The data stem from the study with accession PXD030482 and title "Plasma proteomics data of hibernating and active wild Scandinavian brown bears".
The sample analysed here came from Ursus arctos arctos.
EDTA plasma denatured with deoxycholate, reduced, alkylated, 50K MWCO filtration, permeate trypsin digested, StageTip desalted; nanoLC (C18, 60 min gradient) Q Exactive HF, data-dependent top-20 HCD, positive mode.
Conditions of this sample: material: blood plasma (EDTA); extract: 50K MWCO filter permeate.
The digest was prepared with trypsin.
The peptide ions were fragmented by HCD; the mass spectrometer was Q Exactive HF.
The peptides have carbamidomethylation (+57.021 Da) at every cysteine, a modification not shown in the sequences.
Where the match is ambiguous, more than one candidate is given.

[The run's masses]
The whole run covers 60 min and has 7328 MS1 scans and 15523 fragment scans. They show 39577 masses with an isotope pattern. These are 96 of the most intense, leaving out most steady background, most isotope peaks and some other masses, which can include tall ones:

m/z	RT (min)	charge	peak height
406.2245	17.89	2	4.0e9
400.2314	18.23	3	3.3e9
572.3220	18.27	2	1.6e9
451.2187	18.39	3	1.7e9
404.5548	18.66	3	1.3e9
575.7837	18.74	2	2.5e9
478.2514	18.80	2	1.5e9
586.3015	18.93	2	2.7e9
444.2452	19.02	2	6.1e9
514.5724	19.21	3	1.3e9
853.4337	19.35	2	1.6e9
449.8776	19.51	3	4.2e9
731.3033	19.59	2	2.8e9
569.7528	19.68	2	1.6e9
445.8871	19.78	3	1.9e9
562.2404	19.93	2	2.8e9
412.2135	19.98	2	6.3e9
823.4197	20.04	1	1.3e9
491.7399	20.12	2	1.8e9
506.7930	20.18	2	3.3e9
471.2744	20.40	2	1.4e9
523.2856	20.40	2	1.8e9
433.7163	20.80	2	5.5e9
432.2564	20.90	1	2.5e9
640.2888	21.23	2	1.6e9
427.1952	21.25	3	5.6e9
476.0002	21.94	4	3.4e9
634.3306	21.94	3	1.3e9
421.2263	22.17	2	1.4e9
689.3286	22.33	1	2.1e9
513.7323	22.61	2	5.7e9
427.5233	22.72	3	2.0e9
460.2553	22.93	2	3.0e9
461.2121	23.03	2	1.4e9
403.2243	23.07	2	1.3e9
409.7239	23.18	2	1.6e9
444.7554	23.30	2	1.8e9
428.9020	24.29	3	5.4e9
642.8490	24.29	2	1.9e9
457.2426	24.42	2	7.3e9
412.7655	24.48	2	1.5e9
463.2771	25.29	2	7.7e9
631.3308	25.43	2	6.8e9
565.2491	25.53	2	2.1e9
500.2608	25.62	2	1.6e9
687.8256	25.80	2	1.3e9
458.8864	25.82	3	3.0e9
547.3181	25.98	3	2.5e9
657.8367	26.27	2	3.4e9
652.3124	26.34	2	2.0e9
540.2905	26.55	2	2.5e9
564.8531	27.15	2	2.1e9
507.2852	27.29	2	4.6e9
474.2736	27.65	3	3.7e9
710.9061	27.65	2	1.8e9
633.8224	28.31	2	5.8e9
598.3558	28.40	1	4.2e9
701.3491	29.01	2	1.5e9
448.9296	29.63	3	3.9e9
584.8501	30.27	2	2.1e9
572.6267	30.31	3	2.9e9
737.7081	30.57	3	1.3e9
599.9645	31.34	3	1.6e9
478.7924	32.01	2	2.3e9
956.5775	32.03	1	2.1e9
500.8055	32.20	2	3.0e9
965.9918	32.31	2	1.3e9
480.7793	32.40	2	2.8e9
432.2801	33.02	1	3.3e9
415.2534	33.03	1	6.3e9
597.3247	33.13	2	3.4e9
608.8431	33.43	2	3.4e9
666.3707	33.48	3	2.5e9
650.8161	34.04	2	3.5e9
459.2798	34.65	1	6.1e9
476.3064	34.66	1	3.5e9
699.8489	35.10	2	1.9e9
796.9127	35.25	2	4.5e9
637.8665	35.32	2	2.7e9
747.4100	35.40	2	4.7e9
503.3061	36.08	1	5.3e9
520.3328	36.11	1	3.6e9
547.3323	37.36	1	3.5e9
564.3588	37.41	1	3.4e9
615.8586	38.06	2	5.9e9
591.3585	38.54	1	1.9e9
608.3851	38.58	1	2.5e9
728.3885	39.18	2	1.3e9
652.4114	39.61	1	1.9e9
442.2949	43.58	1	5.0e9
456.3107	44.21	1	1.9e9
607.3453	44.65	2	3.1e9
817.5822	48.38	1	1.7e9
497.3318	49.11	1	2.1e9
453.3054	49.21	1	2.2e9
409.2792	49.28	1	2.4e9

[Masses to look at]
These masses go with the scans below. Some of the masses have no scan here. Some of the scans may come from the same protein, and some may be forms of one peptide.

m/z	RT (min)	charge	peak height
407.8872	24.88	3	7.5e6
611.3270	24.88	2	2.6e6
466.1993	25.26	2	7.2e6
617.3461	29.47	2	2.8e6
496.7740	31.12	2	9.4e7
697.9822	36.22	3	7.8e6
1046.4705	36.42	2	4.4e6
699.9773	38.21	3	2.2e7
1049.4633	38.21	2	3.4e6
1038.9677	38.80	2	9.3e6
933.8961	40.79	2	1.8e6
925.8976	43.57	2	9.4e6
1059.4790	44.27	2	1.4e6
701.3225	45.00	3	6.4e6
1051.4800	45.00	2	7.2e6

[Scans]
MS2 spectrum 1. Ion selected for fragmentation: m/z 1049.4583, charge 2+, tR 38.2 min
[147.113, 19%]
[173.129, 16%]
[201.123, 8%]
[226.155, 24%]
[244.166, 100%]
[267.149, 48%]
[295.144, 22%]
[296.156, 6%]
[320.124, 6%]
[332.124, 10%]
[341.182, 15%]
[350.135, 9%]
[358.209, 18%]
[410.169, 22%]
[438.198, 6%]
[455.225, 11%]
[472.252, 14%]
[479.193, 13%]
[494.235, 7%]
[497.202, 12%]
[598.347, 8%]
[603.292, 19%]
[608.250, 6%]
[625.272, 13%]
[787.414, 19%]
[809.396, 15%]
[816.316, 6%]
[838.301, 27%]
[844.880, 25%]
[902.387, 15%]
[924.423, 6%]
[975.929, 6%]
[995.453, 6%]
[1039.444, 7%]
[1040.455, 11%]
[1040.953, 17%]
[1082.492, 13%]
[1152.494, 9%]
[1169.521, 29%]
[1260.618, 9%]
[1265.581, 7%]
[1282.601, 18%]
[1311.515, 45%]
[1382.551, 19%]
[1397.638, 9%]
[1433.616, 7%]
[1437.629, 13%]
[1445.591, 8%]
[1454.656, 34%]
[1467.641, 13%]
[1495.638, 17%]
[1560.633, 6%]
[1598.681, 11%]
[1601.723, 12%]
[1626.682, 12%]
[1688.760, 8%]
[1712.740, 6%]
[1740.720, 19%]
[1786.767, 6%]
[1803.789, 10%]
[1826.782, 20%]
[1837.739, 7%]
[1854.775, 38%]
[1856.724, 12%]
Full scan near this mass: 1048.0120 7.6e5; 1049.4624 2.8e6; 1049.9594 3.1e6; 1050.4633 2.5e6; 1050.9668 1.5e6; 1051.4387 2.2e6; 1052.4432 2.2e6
Ion assignments: no ion series assigned
Candidate sequences: unknown

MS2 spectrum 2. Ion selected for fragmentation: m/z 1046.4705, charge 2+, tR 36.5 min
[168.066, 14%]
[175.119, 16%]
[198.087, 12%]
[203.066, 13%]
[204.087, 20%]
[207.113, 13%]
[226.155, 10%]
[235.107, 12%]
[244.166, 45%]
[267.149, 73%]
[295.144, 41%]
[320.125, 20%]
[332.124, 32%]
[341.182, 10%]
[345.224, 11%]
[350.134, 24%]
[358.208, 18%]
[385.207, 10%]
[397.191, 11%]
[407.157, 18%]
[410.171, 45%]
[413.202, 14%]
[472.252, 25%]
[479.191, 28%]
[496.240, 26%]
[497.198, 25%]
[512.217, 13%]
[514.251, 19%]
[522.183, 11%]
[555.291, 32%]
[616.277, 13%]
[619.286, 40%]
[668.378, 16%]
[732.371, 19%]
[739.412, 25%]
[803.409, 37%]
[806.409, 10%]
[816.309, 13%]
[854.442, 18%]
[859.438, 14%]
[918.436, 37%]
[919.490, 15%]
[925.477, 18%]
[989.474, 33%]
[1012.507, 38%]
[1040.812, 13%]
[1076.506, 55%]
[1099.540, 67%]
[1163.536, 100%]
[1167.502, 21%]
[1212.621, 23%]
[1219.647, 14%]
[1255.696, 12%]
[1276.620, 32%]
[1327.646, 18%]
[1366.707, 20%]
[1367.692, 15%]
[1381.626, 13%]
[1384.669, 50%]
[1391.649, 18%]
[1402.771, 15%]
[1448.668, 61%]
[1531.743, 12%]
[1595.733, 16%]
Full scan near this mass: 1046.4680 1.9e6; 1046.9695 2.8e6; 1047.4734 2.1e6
Ion assignments: 244.166 (y2); 358.208 (y3); 472.252 (y4); 619.286 (y5); 732.371 (y6); 803.409 (y7); 918.436 (y8); 989.474 (y9); 1076.506 (y10); 1163.536 (y11); 1276.620 (y12); 1391.649 (y13); 1448.668 (y14); 1595.733 (y15); 295.144 (b2); 410.171 (b3); 226.155 (y2-H2O); 341.182 (y3-NH3); 555.291 (y5-CH4SO); 739.412 (y7-CH4SO); 854.442 (y8-CH4SO); 925.477 (y9-CH4SO); 1012.507 (y10-CH4SO); 1099.540 (y11-CH4SO); 1212.621 (y12-CH4SO); 1327.646 (y13-CH4SO); 1384.669 (y14-CH4SO); 1531.743 (y15-CH4SO); 479.191 (b4-H2O); 267.149 (a2); 203.066 (int(DS)); 207.113 (int(SF-CO)); 235.107 (int(SF)); 320.125 (int(FGD)); 332.124 (int(FDS-H2O)); 350.134 (int(FDS)); 407.157 (int(DSFG))
Candidate sequences:
#1 FFDSFGDLSSADAIM(ox)NNPK - 0.99

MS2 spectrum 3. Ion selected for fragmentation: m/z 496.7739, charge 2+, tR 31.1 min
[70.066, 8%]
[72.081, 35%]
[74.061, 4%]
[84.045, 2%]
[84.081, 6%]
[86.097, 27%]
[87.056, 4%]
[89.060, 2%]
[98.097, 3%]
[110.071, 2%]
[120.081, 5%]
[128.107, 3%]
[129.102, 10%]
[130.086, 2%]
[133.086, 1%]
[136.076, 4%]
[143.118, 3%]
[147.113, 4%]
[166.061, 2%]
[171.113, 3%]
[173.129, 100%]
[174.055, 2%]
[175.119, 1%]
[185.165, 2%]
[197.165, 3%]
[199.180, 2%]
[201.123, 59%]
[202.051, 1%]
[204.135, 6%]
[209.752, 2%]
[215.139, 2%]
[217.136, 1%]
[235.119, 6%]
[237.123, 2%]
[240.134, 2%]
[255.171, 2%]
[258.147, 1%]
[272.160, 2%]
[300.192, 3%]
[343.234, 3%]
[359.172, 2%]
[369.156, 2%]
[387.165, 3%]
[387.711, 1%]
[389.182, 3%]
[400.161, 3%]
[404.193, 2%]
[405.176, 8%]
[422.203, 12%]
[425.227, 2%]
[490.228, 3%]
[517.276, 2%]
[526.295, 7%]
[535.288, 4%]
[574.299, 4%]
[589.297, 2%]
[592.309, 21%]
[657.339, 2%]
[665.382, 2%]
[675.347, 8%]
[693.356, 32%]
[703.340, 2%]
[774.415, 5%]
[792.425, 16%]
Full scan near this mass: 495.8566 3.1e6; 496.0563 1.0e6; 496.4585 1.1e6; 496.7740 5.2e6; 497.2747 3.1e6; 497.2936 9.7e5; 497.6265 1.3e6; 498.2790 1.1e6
Ion assignments: 147.113 (y1); 204.135 (y2); 422.203 (y3); 535.288 (y4); 592.309 (y5); 693.356 (y6); 792.425 (y7); 201.123 (b2); 300.192 (b3); 129.102 (y1-H2O); 130.086 (y1-NH3); 404.193 (y3-H2O); 405.176 (y3-NH3); 517.276 (y4-H2O); 675.347 (y6-H2O); 774.415 (y7-H2O); 387.711 (y7-H2O++); 173.129 (a2); 143.118 (int(GL-CO)); 171.113 (int(GL)); 240.134 (int(VTG-H2O)); 258.147 (int(VTG)); 272.160 (int(TGL)); 389.182 (int(GLW(diox))); 490.228 (int(TGLW(diox))); 72.081 (imm V); 74.061 (imm T); 84.081 (imm K-NH3); 86.097 (imm L/I)
Candidate sequences:
#1 SLVTGLW(diox)GK - 0.90

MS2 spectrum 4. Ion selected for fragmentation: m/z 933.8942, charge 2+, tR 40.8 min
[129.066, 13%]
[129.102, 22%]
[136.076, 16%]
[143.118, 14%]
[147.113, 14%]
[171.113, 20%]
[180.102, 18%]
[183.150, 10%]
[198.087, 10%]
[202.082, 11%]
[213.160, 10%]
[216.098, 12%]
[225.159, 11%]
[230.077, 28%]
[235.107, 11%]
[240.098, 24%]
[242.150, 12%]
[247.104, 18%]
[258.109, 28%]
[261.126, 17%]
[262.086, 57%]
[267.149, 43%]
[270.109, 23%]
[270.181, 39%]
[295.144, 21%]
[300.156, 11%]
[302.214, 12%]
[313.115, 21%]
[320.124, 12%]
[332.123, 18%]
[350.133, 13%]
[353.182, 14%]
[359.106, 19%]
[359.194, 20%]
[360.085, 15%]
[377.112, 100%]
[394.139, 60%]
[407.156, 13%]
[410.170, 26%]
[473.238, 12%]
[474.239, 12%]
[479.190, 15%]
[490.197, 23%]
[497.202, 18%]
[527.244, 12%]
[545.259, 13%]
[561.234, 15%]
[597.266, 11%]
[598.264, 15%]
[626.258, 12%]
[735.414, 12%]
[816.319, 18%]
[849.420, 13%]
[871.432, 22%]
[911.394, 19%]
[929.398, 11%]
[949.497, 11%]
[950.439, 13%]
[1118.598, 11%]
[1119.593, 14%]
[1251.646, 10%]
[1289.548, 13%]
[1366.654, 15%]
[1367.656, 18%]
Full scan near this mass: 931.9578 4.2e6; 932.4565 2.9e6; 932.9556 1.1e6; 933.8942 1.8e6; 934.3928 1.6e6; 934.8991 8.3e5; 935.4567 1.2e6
Against scan 2, the neutral mass is about 225.15 Da lighter. The peaks in common include that scan's b2 and b3. Shifted by that mass: that scan's y4 to 247.104 (y2 here), y5 to 394.139 (y3 here).
Ion assignments: 247.104 (y2); 394.139 (y3); 295.144 (b2); 410.170 (b3); 497.202 (b4); 816.319 (b7); 929.398 (b8); 230.077 (y2-NH3); 377.112 (y3-NH3); 490.197 (y4-NH3); 561.234 (y5-NH3); 479.190 (b4-H2O); 626.258 (b5-H2O); 911.394 (b8-H2O); 267.149 (a2); 258.109 (int(ADA)); 300.156 (int(DAI)); 320.124 (int(FGD)); 332.123 (int(FDS-H2O)); 350.133 (int(FDS)); 359.194 (int(LSSA)); 407.156 (int(DSFG))
Candidate sequences:
#1 FFDSFGDLSSADAIM(ox)NN - 0.99

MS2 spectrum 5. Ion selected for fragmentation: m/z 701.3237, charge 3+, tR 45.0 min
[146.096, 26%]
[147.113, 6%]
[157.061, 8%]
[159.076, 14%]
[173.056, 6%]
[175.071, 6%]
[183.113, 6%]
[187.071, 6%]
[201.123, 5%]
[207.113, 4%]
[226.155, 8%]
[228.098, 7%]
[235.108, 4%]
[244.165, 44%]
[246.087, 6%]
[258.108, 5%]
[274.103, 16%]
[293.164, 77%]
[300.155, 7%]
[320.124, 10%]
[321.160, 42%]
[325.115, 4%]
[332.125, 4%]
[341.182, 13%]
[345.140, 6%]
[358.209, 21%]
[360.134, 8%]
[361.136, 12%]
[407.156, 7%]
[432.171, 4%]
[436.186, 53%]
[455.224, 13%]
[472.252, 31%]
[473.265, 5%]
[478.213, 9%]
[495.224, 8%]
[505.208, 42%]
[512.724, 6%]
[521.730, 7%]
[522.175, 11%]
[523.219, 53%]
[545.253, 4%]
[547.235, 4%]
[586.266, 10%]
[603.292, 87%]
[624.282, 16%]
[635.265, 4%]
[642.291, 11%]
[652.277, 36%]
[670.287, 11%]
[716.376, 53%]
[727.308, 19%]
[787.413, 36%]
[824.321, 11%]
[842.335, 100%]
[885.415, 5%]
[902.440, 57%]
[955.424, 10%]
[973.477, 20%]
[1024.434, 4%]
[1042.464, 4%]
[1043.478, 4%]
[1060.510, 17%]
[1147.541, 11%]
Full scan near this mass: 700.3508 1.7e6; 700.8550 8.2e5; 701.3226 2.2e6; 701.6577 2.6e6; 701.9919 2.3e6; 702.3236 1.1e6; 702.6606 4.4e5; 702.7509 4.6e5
Compared with scan 2, this peptide measures about 10.02 Da heavier. Recurring here: scan 2's y2, y3 and y4.
Ion assignments: 147.113 (y1); 244.165 (y2); 358.209 (y3); 472.252 (y4); 603.292 (y5); 716.376 (y6); 787.413 (y7); 902.440 (y8); 973.477 (y9); 1060.510 (y10); 1147.541 (y11); 321.160 (b2); 436.186 (b3); 523.219 (b4); 670.287 (b5); 727.308 (b6); 842.335 (b7); 955.424 (b8); 226.155 (y2-H2O); 341.182 (y3-NH3); 455.224 (y4-NH3); 586.266 (y5-NH3); 885.415 (y8-NH3); 1043.478 (y10-NH3); 505.208 (b4-H2O); 652.277 (b5-H2O); 824.321 (b7-H2O); 1024.434 (b9-H2O); 146.096 (a1); 293.164 (a2); 495.224 (a4); 642.291 (a5); 157.061 (int(SS-H2O)); 159.076 (int(SA)); 173.056 (int(GD)); 175.071 (int(SS)); 183.113 (int(LS-H2O)); 187.071 (int(AD)); 201.123 (int(LS)); 207.113 (int(SF-CO)); 235.108 (int(SF)); 258.108 (int(ADA)); 274.103 (int(SAD)); 300.155 (int(DAI)); 320.124 (int(FGD)); 345.140 (int(SADA)); 360.134 (int(MNN)); 361.136 (int(SSAD)); 407.156 (int(DSFG))
Candidate sequences:
#1 (+26)-FFDSFGDLSSADAIMNNPK - 0.90

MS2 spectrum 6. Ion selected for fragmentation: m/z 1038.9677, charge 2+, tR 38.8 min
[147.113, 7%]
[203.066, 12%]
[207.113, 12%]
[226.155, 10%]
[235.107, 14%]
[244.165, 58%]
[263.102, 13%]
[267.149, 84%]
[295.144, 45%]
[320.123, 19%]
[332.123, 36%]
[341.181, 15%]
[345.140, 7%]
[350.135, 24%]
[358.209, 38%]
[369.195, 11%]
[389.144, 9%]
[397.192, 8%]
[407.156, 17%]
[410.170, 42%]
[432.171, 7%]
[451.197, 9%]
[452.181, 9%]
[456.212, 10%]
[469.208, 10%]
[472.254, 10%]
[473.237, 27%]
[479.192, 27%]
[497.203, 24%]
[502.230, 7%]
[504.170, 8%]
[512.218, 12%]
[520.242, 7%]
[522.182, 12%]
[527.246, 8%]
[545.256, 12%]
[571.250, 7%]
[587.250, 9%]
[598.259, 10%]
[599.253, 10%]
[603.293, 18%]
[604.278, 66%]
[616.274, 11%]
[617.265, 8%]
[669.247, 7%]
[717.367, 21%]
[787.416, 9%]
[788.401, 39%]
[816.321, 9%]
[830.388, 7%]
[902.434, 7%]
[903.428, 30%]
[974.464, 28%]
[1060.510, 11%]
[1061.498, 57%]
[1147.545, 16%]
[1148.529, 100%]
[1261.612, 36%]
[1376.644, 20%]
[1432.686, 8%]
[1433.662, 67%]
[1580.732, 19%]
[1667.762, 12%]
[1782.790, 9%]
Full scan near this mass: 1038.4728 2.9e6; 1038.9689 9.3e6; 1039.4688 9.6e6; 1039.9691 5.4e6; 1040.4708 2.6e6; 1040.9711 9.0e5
Against scan 2, this peptide measures about 15.01 Da lighter. Shared peaks include scan 2's b2, b3, y2 and y3. Moved by the same mass: scan 2's y5 to 604.278, y6 to 717.367, y7 to 788.401, y8 to 903.428, y9 to 974.464.
Ion assignments: 147.113 (y1); 244.165 (y2); 358.209 (y3); 473.237 (y4); 604.278 (y5); 717.367 (y6); 788.401 (y7); 903.428 (y8); 974.464 (y9); 1061.498 (y10); 1148.529 (y11); 1261.612 (y12); 1376.644 (y13); 1433.662 (y14); 1580.732 (y15); 1667.762 (y16); 1782.790 (y17); 295.144 (b2); 410.170 (b3); 497.203 (b4); 816.321 (b7); 226.155 (y2-H2O); 341.181 (y3-NH3); 456.212 (y4-NH3); 587.250 (y5-NH3); 479.192 (b4-H2O); 267.149 (a2); 469.208 (a4); 203.066 (int(DS)); 207.113 (int(SF-CO)); 235.107 (int(SF)); 263.102 (int(FD)); 320.123 (int(FGD)); 332.123 (int(FDS-H2O)); 345.140 (int(SADA)); 350.135 (int(FDS)); 407.156 (int(DSFG))
Candidate sequences:
#1 FFDSFGDLSSADAIMN(deam)NPK - 0.95

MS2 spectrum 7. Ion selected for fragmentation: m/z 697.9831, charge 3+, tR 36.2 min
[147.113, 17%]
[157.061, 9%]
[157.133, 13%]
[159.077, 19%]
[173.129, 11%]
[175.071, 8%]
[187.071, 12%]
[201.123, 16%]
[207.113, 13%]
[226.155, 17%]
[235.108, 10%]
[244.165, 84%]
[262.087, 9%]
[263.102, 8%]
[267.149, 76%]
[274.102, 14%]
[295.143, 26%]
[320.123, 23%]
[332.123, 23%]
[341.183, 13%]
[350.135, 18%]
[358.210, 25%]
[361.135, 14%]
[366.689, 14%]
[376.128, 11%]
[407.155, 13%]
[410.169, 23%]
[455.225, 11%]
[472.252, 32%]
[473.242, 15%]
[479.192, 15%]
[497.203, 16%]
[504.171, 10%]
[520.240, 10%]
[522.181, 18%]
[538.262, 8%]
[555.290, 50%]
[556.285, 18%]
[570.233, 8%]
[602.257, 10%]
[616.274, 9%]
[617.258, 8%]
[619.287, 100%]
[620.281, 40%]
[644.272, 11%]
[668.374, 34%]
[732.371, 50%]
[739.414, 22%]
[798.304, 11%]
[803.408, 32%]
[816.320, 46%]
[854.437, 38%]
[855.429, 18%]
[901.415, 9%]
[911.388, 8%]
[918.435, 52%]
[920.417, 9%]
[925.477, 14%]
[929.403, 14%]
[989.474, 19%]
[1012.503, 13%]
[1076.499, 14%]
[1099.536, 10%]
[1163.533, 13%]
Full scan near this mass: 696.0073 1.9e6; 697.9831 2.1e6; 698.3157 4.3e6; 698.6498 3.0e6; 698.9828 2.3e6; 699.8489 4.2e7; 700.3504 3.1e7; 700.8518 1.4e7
Same neutral mass as scan 2, in a different charge state and at about the same time. Shared peaks include scan 2's y4, y5, y6, y7, y8, y9, y10 and y11.
Ion assignments: 147.113 (y1); 244.165 (y2); 358.210 (y3); 472.252 (y4); 619.287 (y5); 732.371 (y6); 366.689 (y6++); 803.408 (y7); 918.435 (y8); 989.474 (y9); 1076.499 (y10); 1163.533 (y11); 295.143 (b2); 410.169 (b3); 497.203 (b4); 644.272 (b5); 816.320 (b7); 929.403 (b8); 226.155 (y2-H2O); 341.183 (y3-NH3); 455.225 (y4-NH3); 555.290 (y5-CH4SO); 602.257 (y5-NH3); 668.374 (y6-CH4SO); 739.414 (y7-CH4SO); 854.437 (y8-CH4SO); 901.415 (y8-NH3); 925.477 (y9-CH4SO); 1012.503 (y10-CH4SO); 1099.536 (y11-CH4SO); 479.192 (b4-H2O); 798.304 (b7-H2O); 911.388 (b8-H2O); 267.149 (a2); 616.274 (a5); 157.061 (int(SS-H2O)); 159.077 (int(SA)); 173.129 (int(LS-CO)); 175.071 (int(SS)); 187.071 (int(AD)); 201.123 (int(LS)); 207.113 (int(SF-CO)); 235.108 (int(SF)); 262.087 (int(M(ox)N)); 263.102 (int(FD)); 274.102 (int(SAD)); 320.123 (int(FGD)); 332.123 (int(FDS-H2O)); 350.135 (int(FDS)); 361.135 (int(SSAD)); 376.128 (int(M(ox)NN)); 407.155 (int(DSFG))
Candidate sequences:
#1 FFDSFGDLSSADAIM(ox)NNPK - 0.99

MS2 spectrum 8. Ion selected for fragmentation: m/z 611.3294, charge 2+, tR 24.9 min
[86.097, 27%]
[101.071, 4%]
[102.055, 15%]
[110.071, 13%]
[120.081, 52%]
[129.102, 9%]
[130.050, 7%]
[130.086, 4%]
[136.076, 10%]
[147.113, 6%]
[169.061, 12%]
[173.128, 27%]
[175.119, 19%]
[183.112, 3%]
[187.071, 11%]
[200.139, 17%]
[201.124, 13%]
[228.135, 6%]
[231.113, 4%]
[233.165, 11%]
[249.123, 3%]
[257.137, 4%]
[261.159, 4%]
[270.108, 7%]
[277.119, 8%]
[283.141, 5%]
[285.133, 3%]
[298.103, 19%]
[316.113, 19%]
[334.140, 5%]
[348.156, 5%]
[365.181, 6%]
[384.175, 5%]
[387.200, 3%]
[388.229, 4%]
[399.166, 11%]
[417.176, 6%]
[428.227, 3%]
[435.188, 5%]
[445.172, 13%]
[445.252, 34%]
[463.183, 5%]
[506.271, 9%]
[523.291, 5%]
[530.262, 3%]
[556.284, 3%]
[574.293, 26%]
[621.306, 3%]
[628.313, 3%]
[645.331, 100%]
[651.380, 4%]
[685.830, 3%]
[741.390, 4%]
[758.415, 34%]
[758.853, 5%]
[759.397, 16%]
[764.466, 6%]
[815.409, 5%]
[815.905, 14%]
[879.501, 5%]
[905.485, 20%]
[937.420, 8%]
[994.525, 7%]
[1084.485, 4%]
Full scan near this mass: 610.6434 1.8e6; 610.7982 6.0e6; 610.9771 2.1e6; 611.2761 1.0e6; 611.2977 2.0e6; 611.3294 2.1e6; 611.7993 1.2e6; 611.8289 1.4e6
Ion assignments: 147.113 (y1); 523.291 (y5); 651.380 (y6); 764.466 (y7); 879.501 (y8); 994.525 (y9); 228.135 (b2); 129.102 (y1-H2O); 130.086 (y1-NH3); 201.124 (y2-NH3); 200.139 (a2); 86.097 (imm L/I); 120.081 (imm F)
Candidate sequences:
#1 NLDN(deam)LKGTFAK - 0.85

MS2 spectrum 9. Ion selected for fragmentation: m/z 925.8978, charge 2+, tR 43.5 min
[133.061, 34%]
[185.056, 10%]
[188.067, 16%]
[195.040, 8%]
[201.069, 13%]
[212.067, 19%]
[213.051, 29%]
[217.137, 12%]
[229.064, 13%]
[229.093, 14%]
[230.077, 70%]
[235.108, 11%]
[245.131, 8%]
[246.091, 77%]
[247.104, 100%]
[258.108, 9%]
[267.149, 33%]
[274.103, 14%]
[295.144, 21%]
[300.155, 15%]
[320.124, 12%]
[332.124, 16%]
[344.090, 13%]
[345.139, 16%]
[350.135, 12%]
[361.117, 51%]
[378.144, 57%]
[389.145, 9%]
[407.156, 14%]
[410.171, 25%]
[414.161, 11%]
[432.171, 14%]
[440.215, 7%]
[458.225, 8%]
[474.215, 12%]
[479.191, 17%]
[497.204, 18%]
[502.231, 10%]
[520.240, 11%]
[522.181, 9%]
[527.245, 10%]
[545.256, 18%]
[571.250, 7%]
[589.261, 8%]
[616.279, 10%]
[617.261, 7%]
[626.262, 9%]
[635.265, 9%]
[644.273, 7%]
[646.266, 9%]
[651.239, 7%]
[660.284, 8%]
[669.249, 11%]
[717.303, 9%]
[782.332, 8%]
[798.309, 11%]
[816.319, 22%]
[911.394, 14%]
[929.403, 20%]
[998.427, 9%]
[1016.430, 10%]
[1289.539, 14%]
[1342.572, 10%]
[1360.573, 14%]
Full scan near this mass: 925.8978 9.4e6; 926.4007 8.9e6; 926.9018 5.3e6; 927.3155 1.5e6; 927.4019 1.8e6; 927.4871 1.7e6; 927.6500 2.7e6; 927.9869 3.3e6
Against scan 4, the neutral mass is about 15.99 Da lighter. The peaks in common include scan 4's b2, b3, b4, b7, b8 and y2. Shifted by that mass: that scan's y3 to 378.144.
Ion assignments: 133.061 (y1); 247.104 (y2); 378.144 (y3); 295.144 (b2); 410.171 (b3); 497.204 (b4); 644.273 (b5); 816.319 (b7); 929.403 (b8); 1016.430 (b9); 1289.539 (b12); 1360.573 (b13); 229.093 (y2-H2O); 230.077 (y2-NH3); 361.117 (y3-NH3); 479.191 (b4-H2O); 626.262 (b5-H2O); 798.309 (b7-H2O); 911.394 (b8-H2O); 998.427 (b9-H2O); 267.149 (a2); 616.279 (a5); 217.137 (int(IM-CO)); 235.108 (int(SF)); 245.131 (int(IM)); 246.091 (int(MN)); 258.108 (int(ADA)); 274.103 (int(SAD)); 300.155 (int(DAI)); 320.124 (int(FGD)); 332.124 (int(FDS-H2O)); 345.139 (int(SADA)); 350.135 (int(FDS)); 407.156 (int(DSFG))
Candidate sequences:
#1 FFDSFGDLSSADAIMNN - 0.99

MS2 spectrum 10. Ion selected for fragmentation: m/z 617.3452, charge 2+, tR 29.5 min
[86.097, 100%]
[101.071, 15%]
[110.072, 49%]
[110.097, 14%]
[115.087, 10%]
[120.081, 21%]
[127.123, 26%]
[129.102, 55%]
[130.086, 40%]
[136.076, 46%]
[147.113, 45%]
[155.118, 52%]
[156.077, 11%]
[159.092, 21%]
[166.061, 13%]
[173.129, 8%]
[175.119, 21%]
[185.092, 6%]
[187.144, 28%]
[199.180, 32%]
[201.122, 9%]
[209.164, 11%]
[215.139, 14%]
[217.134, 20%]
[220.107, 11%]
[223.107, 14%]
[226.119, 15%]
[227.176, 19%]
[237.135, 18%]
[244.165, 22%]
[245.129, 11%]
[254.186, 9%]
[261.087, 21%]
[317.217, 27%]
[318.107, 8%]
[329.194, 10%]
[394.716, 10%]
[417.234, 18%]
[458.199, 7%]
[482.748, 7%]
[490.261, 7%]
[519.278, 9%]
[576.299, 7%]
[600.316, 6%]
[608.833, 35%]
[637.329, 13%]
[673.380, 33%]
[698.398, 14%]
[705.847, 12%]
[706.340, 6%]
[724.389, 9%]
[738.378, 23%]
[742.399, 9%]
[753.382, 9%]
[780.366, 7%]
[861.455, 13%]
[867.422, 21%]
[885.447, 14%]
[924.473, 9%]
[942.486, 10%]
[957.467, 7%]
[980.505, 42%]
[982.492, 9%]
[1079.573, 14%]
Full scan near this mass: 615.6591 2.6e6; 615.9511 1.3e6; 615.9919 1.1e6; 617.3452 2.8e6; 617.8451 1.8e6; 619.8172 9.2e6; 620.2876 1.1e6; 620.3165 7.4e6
Ion assignments: 147.113 (y1); 317.217 (y3); 519.278 (y5); 753.382 (y7); 867.422 (y8); 980.505 (y9); 1079.573 (y10); 155.118 (b1); 254.186 (b2); 129.102 (y1-H2O); 130.086 (y1-NH3); 957.467 (b9-NH3); 127.123 (a1); 608.833 (prec-NH3++); 86.097 (imm L/I); 120.081 (imm F)
Candidate sequences:
#1 (+26)-KVLNSFSDGLK - 0.85

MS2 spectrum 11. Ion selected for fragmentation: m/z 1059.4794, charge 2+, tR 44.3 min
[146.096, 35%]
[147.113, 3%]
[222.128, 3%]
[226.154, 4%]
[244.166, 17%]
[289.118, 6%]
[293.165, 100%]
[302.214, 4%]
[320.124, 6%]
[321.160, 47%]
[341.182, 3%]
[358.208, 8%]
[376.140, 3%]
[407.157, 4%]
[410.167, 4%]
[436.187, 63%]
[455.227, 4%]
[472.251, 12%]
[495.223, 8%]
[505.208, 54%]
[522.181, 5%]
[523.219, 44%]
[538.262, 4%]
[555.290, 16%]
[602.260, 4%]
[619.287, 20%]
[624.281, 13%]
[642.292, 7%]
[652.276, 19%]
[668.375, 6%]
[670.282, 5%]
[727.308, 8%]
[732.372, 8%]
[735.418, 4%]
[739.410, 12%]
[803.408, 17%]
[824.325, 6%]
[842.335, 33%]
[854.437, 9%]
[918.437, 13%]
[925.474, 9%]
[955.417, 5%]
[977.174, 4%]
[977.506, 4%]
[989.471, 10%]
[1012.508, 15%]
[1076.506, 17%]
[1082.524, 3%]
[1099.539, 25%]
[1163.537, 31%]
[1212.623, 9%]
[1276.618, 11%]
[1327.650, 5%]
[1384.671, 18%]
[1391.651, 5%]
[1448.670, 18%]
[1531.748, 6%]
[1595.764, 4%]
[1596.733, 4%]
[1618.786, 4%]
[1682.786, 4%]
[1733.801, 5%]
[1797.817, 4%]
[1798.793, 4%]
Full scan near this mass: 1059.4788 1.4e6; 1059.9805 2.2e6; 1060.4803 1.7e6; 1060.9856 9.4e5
Against scan 5, the neutral mass is about 15.99 Da heavier. Shared peaks include that scan's b5, b6, b7, b8, y1, y2, y3 and y4. Moved by the same mass: that scan's y5 to 619.287, y6 to 732.372, y7 to 803.408, y8 to 918.437, y9 to 989.471.
Ion assignments: 147.113 (y1); 244.166 (y2); 358.208 (y3); 472.251 (y4); 619.287 (y5); 732.372 (y6); 803.408 (y7); 918.437 (y8); 989.471 (y9); 1076.506 (y10); 1163.537 (y11); 1276.618 (y12); 1391.651 (y13); 1448.670 (y14); 321.160 (b2); 436.187 (b3); 523.219 (b4); 670.282 (b5); 727.308 (b6); 842.335 (b7); 955.417 (b8); 226.154 (y2-H2O); 341.182 (y3-NH3); 455.227 (y4-NH3); 555.290 (y5-CH4SO); 602.260 (y5-NH3); 668.375 (y6-CH4SO); 739.410 (y7-CH4SO); 854.437 (y8-CH4SO); 925.474 (y9-CH4SO); 1012.508 (y10-CH4SO); 1099.539 (y11-CH4SO); 1212.623 (y12-CH4SO); 1327.650 (y13-CH4SO); 1384.671 (y14-CH4SO); 1531.748 (y15-CH4SO); 1733.801 (y17-CH4SO); 505.208 (b4-H2O); 652.276 (b5-H2O); 824.325 (b7-H2O); 146.096 (a1); 293.165 (a2); 495.223 (a4); 642.292 (a5); 320.124 (int(FGD)); 407.157 (int(DSFG))
Candidate sequences:
#1 (+26)-FFDSFGDLSSADAIM(ox)NNPK - 0.90

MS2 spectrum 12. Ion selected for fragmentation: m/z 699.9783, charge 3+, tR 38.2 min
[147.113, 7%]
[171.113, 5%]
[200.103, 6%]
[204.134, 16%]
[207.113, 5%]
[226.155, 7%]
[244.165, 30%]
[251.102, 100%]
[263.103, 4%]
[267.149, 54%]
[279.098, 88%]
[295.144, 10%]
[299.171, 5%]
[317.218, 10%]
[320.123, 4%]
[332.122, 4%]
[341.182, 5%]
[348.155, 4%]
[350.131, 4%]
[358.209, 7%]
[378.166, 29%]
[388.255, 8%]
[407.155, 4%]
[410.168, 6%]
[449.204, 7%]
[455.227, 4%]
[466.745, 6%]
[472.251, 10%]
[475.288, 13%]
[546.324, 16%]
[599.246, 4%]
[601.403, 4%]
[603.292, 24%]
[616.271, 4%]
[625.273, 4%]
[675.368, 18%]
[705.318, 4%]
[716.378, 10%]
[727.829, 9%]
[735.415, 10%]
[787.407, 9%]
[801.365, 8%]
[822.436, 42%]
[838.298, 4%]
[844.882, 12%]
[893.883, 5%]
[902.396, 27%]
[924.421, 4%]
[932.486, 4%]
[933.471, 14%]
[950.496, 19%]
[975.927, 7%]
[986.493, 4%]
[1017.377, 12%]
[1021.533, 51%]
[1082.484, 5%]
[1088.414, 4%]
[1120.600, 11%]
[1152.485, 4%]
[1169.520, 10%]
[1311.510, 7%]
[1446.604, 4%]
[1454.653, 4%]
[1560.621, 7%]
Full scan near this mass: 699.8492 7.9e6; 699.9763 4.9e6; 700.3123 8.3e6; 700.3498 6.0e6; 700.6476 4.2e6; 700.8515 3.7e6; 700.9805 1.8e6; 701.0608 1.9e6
Compared with scan 5, the neutral mass is about 4.04 Da lighter. The peaks in common include that scan's y1, y2, y3, y4, y5, y6 and y7.
Ion assignments: 147.113 (y1); 244.165 (y2); 358.209 (y3); 472.251 (y4); 603.292 (y5); 716.378 (y6); 787.407 (y7); 924.421 (y8); 1082.484 (y10); 1169.520 (y11); 1454.653 (y14); 727.829 (y14++); 801.365 (y15++); 844.882 (y16++); 902.396 (y17++); 975.927 (y18++); 295.144 (b2); 410.168 (b3); 1311.510 (b12); 226.155 (y2-H2O); 341.182 (y3-NH3); 455.227 (y4-NH3); 1152.485 (y11-NH3); 893.883 (y17-NH3++); 267.149 (a2); 320.123 (int(FGD)); 407.155 (int(DSFG))
Candidate sequences:
#1 FFDSFGDLSSADAIMNNPK with a sodium ion in place of a proton (+21.982 Da) (unlocalised) - 0.90

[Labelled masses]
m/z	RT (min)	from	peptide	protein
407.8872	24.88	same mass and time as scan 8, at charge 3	NLDN(deam)LKGTFAK	HBB (or a close relative)
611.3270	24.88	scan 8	NLDN(deam)LKGTFAK	HBB (or a close relative)
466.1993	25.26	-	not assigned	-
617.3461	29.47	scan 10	(+26)-KVLNSFSDGLK	HBB (or a close relative)
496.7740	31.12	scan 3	SLVTGLW(diox)GK	HBB (or a close relative)
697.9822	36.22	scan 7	FFDSFGDLSSADAIM(ox)NNPK	HBB (or a close relative)
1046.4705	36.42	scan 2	FFDSFGDLSSADAIM(ox)NNPK	HBB (or a close relative)
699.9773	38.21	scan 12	FFDSFGDLSSADAIMNNPK, carrying a sodium ion in place of a proton (+21.982 Da) at an undetermined site	HBB (or a close relative)
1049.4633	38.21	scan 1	not assigned	-
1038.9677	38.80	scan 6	FFDSFGDLSSADAIMN(deam)NPK	HBB (or a close relative)
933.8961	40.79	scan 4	FFDSFGDLSSADAIM(ox)NN	HBB (or a close relative)
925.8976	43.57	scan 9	FFDSFGDLSSADAIMNN	HBB (or a close relative)
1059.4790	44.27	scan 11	(+26)-FFDSFGDLSSADAIM(ox)NNPK	HBB (or a close relative)
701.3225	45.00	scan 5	(+26)-FFDSFGDLSSADAIMNNPK	HBB (or a close relative)
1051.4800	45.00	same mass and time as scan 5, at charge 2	(+26)-FFDSFGDLSSADAIMNNPK	HBB (or a close relative)

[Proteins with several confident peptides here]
- Scans 2, 3, 4, 5, 6, 7, 8, 9, 10, 11 and 12: 5 peptides of Hemoglobin subunit beta (HBB, P68011, Ursus maritimus). These scans cover residues 9-17, 41-59 and 66-87 of its 146 residues.